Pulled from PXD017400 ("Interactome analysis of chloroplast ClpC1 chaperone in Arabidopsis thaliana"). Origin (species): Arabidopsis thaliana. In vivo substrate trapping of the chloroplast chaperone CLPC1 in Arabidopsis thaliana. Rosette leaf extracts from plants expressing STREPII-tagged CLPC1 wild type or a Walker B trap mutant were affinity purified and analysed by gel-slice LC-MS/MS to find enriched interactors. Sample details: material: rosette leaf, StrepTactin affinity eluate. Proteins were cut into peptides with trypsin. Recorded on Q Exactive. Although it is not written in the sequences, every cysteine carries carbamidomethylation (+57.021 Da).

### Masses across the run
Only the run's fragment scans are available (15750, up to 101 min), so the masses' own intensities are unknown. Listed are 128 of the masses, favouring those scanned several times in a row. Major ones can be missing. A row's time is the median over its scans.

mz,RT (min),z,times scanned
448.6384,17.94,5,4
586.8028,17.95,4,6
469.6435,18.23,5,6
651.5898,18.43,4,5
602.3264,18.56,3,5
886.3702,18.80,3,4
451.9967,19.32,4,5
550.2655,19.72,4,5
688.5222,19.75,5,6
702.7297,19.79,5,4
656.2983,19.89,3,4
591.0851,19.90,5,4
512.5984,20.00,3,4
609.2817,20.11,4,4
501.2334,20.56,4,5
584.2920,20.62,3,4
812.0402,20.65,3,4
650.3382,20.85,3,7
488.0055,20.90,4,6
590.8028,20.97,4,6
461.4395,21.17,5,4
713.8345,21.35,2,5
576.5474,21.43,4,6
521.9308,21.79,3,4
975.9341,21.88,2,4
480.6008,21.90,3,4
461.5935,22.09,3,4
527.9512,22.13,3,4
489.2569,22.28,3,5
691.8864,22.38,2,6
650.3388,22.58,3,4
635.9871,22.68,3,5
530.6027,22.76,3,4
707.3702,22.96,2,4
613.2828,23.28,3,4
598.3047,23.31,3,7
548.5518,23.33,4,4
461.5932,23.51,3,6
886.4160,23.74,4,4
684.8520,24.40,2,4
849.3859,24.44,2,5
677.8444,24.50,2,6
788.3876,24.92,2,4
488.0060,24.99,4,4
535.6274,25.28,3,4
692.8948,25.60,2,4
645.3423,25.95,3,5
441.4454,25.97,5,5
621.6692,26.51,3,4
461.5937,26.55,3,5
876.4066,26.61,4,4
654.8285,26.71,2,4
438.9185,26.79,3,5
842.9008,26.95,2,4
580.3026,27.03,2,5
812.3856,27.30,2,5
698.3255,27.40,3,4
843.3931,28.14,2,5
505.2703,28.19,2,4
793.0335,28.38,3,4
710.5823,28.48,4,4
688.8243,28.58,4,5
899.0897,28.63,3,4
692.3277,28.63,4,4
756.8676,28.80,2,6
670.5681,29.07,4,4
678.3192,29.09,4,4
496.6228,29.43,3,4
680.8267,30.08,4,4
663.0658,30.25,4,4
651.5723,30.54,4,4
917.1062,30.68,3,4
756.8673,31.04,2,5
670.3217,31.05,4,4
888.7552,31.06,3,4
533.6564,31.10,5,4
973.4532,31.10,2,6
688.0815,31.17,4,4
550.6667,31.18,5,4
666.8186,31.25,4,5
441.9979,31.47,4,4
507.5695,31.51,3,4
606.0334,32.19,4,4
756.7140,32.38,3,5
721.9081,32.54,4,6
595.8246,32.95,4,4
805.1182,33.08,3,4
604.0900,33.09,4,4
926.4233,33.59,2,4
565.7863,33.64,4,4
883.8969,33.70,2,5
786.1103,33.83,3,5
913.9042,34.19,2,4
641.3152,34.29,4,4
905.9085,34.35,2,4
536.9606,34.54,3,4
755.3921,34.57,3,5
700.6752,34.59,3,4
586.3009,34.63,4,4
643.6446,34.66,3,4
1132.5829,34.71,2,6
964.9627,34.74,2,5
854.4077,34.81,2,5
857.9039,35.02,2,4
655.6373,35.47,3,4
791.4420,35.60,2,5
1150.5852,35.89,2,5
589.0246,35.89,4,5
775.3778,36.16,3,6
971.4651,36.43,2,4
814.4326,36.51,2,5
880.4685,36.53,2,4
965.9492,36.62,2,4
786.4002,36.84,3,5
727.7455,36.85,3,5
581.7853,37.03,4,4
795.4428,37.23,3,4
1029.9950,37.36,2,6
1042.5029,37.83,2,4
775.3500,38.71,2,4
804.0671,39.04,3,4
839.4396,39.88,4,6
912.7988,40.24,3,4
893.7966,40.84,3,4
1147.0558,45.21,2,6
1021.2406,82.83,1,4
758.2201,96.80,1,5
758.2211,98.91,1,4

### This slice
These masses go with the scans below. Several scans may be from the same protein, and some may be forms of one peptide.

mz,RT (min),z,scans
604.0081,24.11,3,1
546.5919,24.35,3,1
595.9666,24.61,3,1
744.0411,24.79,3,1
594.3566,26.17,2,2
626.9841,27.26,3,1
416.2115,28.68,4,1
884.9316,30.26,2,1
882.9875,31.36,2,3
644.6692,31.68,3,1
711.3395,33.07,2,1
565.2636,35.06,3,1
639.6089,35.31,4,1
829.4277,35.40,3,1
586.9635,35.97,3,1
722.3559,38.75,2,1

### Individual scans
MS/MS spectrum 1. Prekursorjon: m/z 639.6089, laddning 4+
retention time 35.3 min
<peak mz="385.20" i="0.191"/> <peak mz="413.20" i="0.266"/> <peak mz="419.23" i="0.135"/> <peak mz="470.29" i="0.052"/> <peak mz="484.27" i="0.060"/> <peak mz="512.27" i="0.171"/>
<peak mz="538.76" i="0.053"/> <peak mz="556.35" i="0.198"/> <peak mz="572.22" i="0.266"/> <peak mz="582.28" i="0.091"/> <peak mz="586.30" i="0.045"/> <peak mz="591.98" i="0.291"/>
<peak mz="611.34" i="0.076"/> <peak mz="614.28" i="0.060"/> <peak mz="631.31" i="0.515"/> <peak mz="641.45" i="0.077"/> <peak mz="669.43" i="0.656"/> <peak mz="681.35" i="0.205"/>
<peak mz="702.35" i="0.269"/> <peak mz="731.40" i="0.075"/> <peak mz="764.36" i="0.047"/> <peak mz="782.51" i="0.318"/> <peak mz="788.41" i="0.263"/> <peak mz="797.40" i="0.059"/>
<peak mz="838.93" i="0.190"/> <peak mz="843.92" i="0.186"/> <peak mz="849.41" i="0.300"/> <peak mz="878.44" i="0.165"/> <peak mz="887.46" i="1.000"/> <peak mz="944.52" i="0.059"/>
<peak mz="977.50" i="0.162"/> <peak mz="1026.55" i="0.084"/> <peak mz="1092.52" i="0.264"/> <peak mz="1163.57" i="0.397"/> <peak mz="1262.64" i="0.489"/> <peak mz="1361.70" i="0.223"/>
Fragment annotation: 419.23: y4, 631.31: y6, 702.35: y7, 849.41: y8, 977.50: y9, 1092.52: y10, 1163.57: y11, 582.28: y11++, 1262.64: y12, 1361.70: y13, 681.35: y13++, 788.41: y15++, 838.93: y16++, 887.46: y17++, 591.98: y17+++, 556.35: b6, 669.43: b7, 782.51: b8, 614.28: y6-NH3, 878.44: y17-H2O++, 512.27: int PTDVV, 611.34: int PTDVVV
Candidate sequences:
1. AKGVSLLLPTDVVVADKFAPDANSK - very high, 99%
Protein: Phosphoglycerate kinase 1, chloroplastic (PGK1, Q9LD57)

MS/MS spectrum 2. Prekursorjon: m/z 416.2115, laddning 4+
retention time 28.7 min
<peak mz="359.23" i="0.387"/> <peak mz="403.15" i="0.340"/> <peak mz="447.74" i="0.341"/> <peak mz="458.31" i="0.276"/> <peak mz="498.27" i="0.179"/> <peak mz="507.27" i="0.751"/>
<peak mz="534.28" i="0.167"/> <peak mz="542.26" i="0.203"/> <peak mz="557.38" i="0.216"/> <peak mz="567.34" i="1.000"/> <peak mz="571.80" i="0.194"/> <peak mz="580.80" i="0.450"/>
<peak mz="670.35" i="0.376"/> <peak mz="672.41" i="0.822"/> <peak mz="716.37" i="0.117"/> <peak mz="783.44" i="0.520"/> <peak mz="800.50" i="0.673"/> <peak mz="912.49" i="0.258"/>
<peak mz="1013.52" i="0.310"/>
Fragment annotation: 542.26: y4, 670.35: y5, 783.44: y6, 912.49: y7, 1013.52: y8, 507.27: y8++, 580.80: y9++, 716.37: y12++, 447.74: y7-H2O++, 498.27: y8-H2O++, 571.80: y9-H2O++
Candidate sequences:
1. VMGDVFTELKEHEK - very high, 99%
Protein: Alanine--tRNA ligase (ALATS, P36428)

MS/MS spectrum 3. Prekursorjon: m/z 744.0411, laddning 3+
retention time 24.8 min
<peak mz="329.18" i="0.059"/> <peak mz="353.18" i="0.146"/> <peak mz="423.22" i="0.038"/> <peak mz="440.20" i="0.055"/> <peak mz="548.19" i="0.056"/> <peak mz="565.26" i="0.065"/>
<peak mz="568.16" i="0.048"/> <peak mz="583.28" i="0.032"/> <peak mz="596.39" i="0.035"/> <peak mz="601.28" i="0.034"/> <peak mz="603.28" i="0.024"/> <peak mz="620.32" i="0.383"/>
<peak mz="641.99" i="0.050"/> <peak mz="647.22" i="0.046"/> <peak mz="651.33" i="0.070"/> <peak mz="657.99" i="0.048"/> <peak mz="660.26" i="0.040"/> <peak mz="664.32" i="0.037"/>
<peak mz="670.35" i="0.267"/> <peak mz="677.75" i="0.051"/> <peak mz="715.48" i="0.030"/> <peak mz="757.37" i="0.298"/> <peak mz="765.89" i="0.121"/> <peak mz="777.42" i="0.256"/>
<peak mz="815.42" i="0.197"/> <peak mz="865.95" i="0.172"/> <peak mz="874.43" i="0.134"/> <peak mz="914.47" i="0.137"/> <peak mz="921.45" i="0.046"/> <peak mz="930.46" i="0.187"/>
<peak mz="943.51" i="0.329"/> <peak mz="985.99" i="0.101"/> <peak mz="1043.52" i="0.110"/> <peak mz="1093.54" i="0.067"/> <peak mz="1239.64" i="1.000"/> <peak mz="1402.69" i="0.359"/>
Fragment annotation: 423.22: y3, 777.42: y6, 914.47: y7, 1043.52: y8, 1239.64: y10, 620.32: y10++, 1402.69: y11, 765.89: y12++, 815.42: y13++, 865.95: y14++, 930.46: y15++, 601.28: b5, 757.37: y12-NH3++, 921.45: y15-H2O++, 985.99: y16-NH3++, 353.18: b3-H2O, 329.18: int TVQ
Candidate sequences:
1. ELQETVQYPVEHPEKFEK - very high, 99%
Protein: Cell division control protein 48 homolog A (CDC48A, P54609) (or a close relative)

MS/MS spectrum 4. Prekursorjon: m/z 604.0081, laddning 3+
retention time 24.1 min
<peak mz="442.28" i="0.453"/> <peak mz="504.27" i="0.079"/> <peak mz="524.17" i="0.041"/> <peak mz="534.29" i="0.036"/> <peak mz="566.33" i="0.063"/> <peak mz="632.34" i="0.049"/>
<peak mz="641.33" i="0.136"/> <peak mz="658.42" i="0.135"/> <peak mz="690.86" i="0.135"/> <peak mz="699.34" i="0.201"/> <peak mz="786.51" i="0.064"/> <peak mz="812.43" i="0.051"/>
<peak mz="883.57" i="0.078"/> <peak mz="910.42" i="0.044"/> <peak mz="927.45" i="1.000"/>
Fragment annotation: 658.42: y6, 786.51: y7, 883.57: y8, 442.28: y8++, 699.34: b6, 812.43: b7, 927.45: b8, 641.33: b11++, 690.86: b12++, 910.42: b8-NH3
Candidate sequences:
1. RLEEGNLDPKEVIVAK - high, 90%
Protein: Valine--tRNA ligase, mitochondrial 1 (TWN2, P93736)

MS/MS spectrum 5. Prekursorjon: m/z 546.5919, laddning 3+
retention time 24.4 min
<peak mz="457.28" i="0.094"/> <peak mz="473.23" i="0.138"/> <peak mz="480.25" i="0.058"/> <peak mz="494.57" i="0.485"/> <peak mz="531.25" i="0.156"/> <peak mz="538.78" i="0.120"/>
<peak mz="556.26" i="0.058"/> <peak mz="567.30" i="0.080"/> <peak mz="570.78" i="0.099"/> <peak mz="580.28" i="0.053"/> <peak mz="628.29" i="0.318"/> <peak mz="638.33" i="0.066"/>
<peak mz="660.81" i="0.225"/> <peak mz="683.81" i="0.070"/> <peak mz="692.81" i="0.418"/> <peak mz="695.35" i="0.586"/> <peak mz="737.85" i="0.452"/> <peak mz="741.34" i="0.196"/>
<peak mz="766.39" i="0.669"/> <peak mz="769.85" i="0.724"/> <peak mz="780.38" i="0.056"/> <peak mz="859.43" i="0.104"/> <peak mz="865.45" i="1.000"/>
Fragment annotation: 556.26: y4, 570.78: y9++, 628.29: y10++, 692.81: y11++, 741.34: y12++, 769.85: y13++, 660.81: y11-CH4SO++, 683.81: y11-H2O++, 737.85: y13-CH4SO++
Candidate sequences:
1. VGPEDVDRVDM[Oxidation]AYR - high, 90%
Protein: Alanine--tRNA ligase (ALATS, P36428)

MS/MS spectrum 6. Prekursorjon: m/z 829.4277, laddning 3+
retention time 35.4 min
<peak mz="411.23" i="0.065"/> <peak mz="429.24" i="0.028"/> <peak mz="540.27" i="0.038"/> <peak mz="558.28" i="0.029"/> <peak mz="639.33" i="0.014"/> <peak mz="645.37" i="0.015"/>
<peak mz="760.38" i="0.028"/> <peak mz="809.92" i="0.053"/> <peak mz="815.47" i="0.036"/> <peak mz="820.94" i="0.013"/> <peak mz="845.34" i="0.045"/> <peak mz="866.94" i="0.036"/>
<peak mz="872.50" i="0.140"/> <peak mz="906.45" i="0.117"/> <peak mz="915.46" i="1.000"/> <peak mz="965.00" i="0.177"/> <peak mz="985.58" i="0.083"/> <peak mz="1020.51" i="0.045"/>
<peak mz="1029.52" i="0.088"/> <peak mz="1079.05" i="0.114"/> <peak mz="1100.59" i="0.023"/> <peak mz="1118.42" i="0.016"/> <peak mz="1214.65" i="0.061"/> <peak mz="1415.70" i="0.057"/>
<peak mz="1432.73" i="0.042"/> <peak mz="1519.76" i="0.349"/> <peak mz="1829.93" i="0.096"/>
Fragment annotation: 645.37: y5, 815.47: y7, 872.50: y8, 985.58: y9, 1214.65: y11, 1432.73: y12, 1519.76: y13, 760.38: y13++, 809.92: y14++, 866.94: y15++, 1829.93: y16, 915.46: y16++, 965.00: y17++, 1029.52: y18++, 1079.05: y19++, 429.24: b4, 558.28: b5, 1415.70: y12-NH3, 906.45: y16-H2O++, 1020.51: y18-H2O++, 411.23: b4-H2O, 540.27: b5-H2O, 639.33: b6-H2O
Candidate sequences:
1. ETVVEVPNVSW[Dioxidation]NDIGGLENVKR - high, 90%
Protein: Cell division control protein 48 homolog A (CDC48A, P54609)

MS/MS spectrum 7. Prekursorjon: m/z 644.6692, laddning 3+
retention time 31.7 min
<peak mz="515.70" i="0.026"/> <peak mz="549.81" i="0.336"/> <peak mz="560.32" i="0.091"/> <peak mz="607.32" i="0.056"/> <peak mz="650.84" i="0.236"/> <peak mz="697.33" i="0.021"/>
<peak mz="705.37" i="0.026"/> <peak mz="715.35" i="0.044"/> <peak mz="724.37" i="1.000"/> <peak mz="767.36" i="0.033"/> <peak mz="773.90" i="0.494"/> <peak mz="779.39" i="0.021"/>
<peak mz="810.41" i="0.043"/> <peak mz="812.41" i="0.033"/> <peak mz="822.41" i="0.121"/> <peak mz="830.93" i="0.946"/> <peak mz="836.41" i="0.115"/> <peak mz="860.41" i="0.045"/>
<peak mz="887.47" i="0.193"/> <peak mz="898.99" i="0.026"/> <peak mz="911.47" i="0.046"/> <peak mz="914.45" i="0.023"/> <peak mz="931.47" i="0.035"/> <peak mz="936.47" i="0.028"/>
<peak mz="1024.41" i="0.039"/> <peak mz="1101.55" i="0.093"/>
Fragment annotation: 560.32: y5, 549.81: y10++, 607.32: y11++, 650.84: y12++, 724.37: y13++, 773.90: y14++, 830.93: y15++, 887.47: y16++, 779.39: b15++, 911.47: y8-NH3, 715.35: y13-H2O++, 822.41: y15-NH3++
Candidate sequences:
1. ASINVFSDGIRPDNALSR - very high, 99%
Protein: Exportin-4 (At3g04490, A0A1I9LPW2)

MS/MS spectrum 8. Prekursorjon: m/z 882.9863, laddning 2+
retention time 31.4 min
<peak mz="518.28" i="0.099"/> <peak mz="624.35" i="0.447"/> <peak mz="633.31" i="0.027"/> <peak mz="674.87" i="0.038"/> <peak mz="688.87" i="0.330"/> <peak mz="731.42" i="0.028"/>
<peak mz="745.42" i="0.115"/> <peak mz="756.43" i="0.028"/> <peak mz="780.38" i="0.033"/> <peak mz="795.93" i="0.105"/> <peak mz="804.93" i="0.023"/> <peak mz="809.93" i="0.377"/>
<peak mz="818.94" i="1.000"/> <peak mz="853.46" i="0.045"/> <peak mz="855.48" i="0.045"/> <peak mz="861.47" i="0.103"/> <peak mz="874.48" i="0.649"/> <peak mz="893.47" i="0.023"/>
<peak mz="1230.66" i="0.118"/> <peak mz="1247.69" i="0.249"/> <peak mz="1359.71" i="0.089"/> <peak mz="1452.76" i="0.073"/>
Fragment annotation: 518.28: y4, 633.31: y5, 780.38: y6, 893.47: y7, 1452.76: y12, 804.93: y13++, 1247.69: b10, 624.35: b10++, 688.87: b11++, 745.42: b12++, 809.93: b13++, 795.93: y13-H2O++, 756.43: b6-NH3, 855.48: b7-NH3, 1230.66: b10-NH3, 1359.71: b11-NH3, 874.48: prec-NH3++
Candidate sequences:
1. RRPYTVVLFDEIEK - high, 85%
2. anything else - very low, 15%
Protein: Chaperone protein ClpC1, chloroplastic (CLPC1, Q9FI56)

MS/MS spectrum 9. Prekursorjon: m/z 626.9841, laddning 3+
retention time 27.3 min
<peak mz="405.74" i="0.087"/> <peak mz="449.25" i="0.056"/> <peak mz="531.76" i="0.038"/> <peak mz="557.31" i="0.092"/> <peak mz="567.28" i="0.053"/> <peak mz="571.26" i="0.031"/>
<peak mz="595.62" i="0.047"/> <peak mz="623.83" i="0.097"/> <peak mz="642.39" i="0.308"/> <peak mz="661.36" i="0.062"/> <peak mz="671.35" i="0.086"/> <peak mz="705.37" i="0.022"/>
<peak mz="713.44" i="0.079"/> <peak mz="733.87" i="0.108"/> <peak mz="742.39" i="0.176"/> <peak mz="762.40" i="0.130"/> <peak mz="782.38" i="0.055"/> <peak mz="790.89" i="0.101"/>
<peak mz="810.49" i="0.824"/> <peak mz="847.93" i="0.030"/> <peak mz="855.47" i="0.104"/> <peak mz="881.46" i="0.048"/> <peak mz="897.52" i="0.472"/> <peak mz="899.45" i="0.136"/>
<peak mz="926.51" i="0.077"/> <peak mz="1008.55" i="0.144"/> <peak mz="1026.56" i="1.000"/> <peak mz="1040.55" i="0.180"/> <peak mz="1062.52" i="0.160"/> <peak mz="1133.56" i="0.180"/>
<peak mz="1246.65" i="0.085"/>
Fragment annotation: 661.36: y6, 762.40: y7, 899.45: y8, 1062.52: y9, 531.76: y9++, 1133.56: y10, 567.28: y10++, 1246.65: y11, 623.83: y11++, 733.87: y13++, 790.89: y14++, 881.46: y8-H2O, 782.38: y14-NH3++
Candidate sequences:
1. ANLNGYLAYHTGQSLEK - very high, 99%
Protein: ATP-dependent Clp protease proteolytic subunit 5, chloroplastic (CLPP5, Q9S834)
Likely co-fragmented peptide: VINALANPIDGR/2 at m/z 626.85, with 557.31: y5, 671.35: y6, 742.39: y7, 855.47: y8, 926.51: y9, 1040.55: y10

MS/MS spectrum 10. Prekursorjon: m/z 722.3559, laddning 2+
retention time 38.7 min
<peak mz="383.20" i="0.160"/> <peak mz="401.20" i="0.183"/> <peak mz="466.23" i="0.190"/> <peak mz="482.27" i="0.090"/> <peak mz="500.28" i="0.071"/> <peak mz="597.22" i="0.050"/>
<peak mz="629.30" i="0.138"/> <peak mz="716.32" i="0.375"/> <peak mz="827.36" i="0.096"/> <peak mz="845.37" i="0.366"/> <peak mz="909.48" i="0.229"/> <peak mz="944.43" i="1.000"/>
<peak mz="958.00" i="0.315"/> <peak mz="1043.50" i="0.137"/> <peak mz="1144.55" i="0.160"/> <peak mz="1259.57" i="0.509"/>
Fragment annotation: 466.23: y4, 629.30: y5, 716.32: y6, 845.37: y7, 944.43: y8, 1043.50: y9, 1144.55: y10, 1259.57: y11, 401.20: b4, 500.28: b5, 827.36: y7-H2O, 383.20: b4-H2O
Candidate sequences:
1. ALDTVVESYFDGK - very high, 99%
Protein: Probable starch synthase 4, chloroplastic/amyloplastic (SS4, Q0WVX5)

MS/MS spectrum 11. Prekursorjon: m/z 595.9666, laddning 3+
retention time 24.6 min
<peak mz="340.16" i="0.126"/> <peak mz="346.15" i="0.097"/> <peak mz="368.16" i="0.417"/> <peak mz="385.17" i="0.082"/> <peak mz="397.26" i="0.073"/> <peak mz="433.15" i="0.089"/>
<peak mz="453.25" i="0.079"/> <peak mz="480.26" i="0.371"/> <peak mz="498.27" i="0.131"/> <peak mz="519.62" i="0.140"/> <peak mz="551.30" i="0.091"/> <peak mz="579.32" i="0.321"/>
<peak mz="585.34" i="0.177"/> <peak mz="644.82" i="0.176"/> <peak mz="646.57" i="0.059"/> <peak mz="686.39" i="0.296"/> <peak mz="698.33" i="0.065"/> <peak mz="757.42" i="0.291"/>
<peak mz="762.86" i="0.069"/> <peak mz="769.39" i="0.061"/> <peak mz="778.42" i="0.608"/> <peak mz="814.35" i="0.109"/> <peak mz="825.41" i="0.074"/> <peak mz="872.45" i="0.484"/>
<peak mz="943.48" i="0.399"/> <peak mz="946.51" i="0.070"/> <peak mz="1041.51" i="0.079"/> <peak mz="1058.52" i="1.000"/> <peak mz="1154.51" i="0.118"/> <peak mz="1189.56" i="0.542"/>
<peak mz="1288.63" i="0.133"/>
Fragment annotation: 397.26: y3, 585.34: y5, 686.39: y6, 757.42: y7, 872.45: y8, 943.48: y9, 1058.52: y10, 1189.56: y11, 1288.63: y12, 644.82: y12++, 498.27: b6, 368.16: b5-NH3, 480.26: b6-H2O, 579.32: b7-H2O, 825.41: b9-H2O, 346.15: int VMD
Candidate sequences:
1. QAGGAIVMDADATSTLHK - very high, 99%
Protein: Alanine--tRNA ligase (ALATS, P36428)

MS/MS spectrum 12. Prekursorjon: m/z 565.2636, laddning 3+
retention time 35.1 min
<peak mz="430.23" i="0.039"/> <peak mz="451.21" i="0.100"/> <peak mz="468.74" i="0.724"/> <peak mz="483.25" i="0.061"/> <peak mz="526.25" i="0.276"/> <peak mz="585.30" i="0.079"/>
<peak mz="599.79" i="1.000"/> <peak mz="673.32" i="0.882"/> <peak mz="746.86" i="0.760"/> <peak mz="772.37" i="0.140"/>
Fragment annotation: 468.74: y8++, 526.25: y9++, 599.79: y10++, 673.32: y11++, 746.86: y12++, 772.37: y7-NH3
Candidate sequences:
1. SNFFFDFGNTEGRR - high, 90%
Protein: BEACH domain-containing protein C2 (BCHC2, F4IG73) (or a close relative)

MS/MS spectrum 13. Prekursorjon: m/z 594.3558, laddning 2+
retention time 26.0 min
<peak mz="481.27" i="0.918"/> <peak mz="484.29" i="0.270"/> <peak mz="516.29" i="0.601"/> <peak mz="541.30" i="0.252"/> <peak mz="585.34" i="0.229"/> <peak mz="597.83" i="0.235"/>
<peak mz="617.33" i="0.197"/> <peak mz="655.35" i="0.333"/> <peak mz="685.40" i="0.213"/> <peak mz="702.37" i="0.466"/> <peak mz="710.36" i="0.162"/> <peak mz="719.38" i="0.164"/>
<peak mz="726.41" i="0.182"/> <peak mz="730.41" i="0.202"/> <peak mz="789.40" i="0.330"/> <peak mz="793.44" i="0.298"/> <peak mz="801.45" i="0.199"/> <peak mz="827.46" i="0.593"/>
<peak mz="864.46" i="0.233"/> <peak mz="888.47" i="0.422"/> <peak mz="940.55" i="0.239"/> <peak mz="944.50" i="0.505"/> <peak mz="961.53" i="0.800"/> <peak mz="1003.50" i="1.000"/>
Fragment annotation: nothing assigned
Candidate sequences: unassigned

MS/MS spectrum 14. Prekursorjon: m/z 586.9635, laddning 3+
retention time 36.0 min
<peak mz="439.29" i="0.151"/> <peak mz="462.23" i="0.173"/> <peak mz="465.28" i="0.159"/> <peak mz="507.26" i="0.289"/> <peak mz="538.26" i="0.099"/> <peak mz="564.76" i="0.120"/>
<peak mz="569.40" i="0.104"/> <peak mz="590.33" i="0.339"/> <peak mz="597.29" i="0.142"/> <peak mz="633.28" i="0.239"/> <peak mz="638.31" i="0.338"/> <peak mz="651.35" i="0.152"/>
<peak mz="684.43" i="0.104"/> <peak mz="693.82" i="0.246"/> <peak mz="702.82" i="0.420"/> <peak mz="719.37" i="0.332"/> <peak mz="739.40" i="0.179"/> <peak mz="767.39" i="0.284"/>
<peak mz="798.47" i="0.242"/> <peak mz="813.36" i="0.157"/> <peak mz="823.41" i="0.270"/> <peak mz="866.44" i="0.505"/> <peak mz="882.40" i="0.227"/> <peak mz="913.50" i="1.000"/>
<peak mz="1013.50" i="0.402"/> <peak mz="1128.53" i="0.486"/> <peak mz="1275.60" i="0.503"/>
Fragment annotation: 462.23: y4, 590.33: y5, 719.37: y6, 866.44: y7, 1013.50: y8, 507.26: y8++, 1128.53: y9, 564.76: y9++, 1275.60: y10, 638.31: y10++, 702.82: y11++, 823.41: y13++, 693.82: y11-H2O++
Candidate sequences:
1. ILQEFDFFEKESAR - very high, 99%
Protein: Valine--tRNA ligase, mitochondrial 1 (TWN2, P93736)

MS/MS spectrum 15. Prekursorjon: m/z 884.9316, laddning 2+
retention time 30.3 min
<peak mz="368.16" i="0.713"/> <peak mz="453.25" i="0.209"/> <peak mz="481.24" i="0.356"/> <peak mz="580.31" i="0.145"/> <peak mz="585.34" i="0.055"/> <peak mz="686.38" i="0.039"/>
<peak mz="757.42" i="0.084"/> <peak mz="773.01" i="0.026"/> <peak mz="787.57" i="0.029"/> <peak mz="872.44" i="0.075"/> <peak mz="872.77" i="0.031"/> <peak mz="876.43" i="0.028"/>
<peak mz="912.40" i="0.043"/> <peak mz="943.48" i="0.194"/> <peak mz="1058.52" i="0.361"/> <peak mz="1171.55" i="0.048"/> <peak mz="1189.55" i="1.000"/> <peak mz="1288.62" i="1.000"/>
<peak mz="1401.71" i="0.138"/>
Relative to scan 11, the neutral mass is about 17.03 Da lighter. The peaks in common include scan 11's y5, y6, y7, y8, y9, y10, y11 and y12. Moved by the same mass: scan 11's b6 to 481.24.
Fragment annotation: 585.34: y5, 686.38: y6, 757.42: y7, 872.44: y8, 943.48: y9, 1058.52: y10, 1189.55: y11, 1288.62: y12, 1401.71: y13, 368.16: b5, 481.24: b6, 580.31: b7, 1171.55: y11-H2O, 876.43: prec-NH3++
Candidate sequences:
1. [Gln->pyro-Glu]-QAGGAIVMDADATSTLHK - very high, 99%
Protein: Alanine--tRNA ligase (ALATS, P36428)

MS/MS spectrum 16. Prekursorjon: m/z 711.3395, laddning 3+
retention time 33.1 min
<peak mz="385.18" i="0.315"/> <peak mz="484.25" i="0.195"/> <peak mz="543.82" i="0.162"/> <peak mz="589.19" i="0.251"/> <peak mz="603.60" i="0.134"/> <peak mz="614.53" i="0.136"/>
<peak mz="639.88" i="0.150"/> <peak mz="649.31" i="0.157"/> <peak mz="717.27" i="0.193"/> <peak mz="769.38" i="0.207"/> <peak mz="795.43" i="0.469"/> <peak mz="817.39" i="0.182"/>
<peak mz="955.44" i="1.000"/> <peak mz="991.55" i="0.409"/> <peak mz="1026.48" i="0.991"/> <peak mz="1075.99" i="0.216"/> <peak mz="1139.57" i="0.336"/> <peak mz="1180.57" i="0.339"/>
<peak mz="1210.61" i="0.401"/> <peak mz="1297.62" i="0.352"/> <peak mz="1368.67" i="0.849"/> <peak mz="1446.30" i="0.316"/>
Fragment annotation: 769.38: y7, 955.44: y9, 1026.48: y10, 1139.57: y11, 1210.61: y12, 1297.62: y13, 649.31: y13++, 1368.67: y14
Candidate sequences:
1. TSAMSAAAAASALAGEGTAHMPR picked at isotope +2 - high, 90%
Protein: BEACH domain-containing protein C2 (BCHC2, F4IG73)

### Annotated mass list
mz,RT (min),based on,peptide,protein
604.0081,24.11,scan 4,RLEEGNLDPKEVIVAK,TWN2
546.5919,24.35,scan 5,VGPEDVDRVDM[Oxidation]AYR,ALATS
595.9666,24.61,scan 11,QAGGAIVMDADATSTLHK,ALATS
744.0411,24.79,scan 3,ELQETVQYPVEHPEKFEK,CDC48A (or a close relative)
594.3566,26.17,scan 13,unknown,-
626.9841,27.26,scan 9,ANLNGYLAYHTGQSLEK,CLPP5
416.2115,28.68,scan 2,VMGDVFTELKEHEK,ALATS
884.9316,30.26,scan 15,[Gln->pyro-Glu]-QAGGAIVMDADATSTLHK,ALATS
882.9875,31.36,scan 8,RRPYTVVLFDEIEK,CLPC1
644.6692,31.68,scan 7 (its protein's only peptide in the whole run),ASINVFSDGIRPDNALSR,Exportin-4 (A0A1I9LPW2) (rests on one peptide)
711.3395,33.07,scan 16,TSAMSAAAAASALAGEGTAHMPR picked at isotope +2,BCHC2
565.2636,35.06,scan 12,SNFFFDFGNTEGRR,BCHC2 (or a close relative)
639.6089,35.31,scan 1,AKGVSLLLPTDVVVADKFAPDANSK,PGK1
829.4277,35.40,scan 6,ETVVEVPNVSW[Dioxidation]NDIGGLENVKR,CDC48A
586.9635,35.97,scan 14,ILQEFDFFEKESAR,TWN2
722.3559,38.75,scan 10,ALDTVVESYFDGK,SS4

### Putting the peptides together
- Scans 2, 5, 11 and 15: 3 peptides of Alanine--tRNA ligase (ALATS, P36428). These scans cover residues 336-349, 409-422 and 511-528 of its 1003 residues.
- Scans 3 and 6: 2 peptides of Cell division control protein 48 homolog A (CDC48A, P54609). These scans cover residues 469-508 of its 809 residues. 1 of the peptides could also come from a close relative.
- Scans 4 and 14: 2 peptides of Valine--tRNA ligase, mitochondrial 1 (TWN2, P93736). These scans cover residues 721-736 and 1084-1097 of its 1108 residues.
- Scans 12 and 16: 2 peptides of BEACH domain-containing protein C2 (BCHC2, F4IG73). These scans cover residues 425-447 and 2240-2253 of its 3001 residues. 1 of the peptides could also come from a close relative.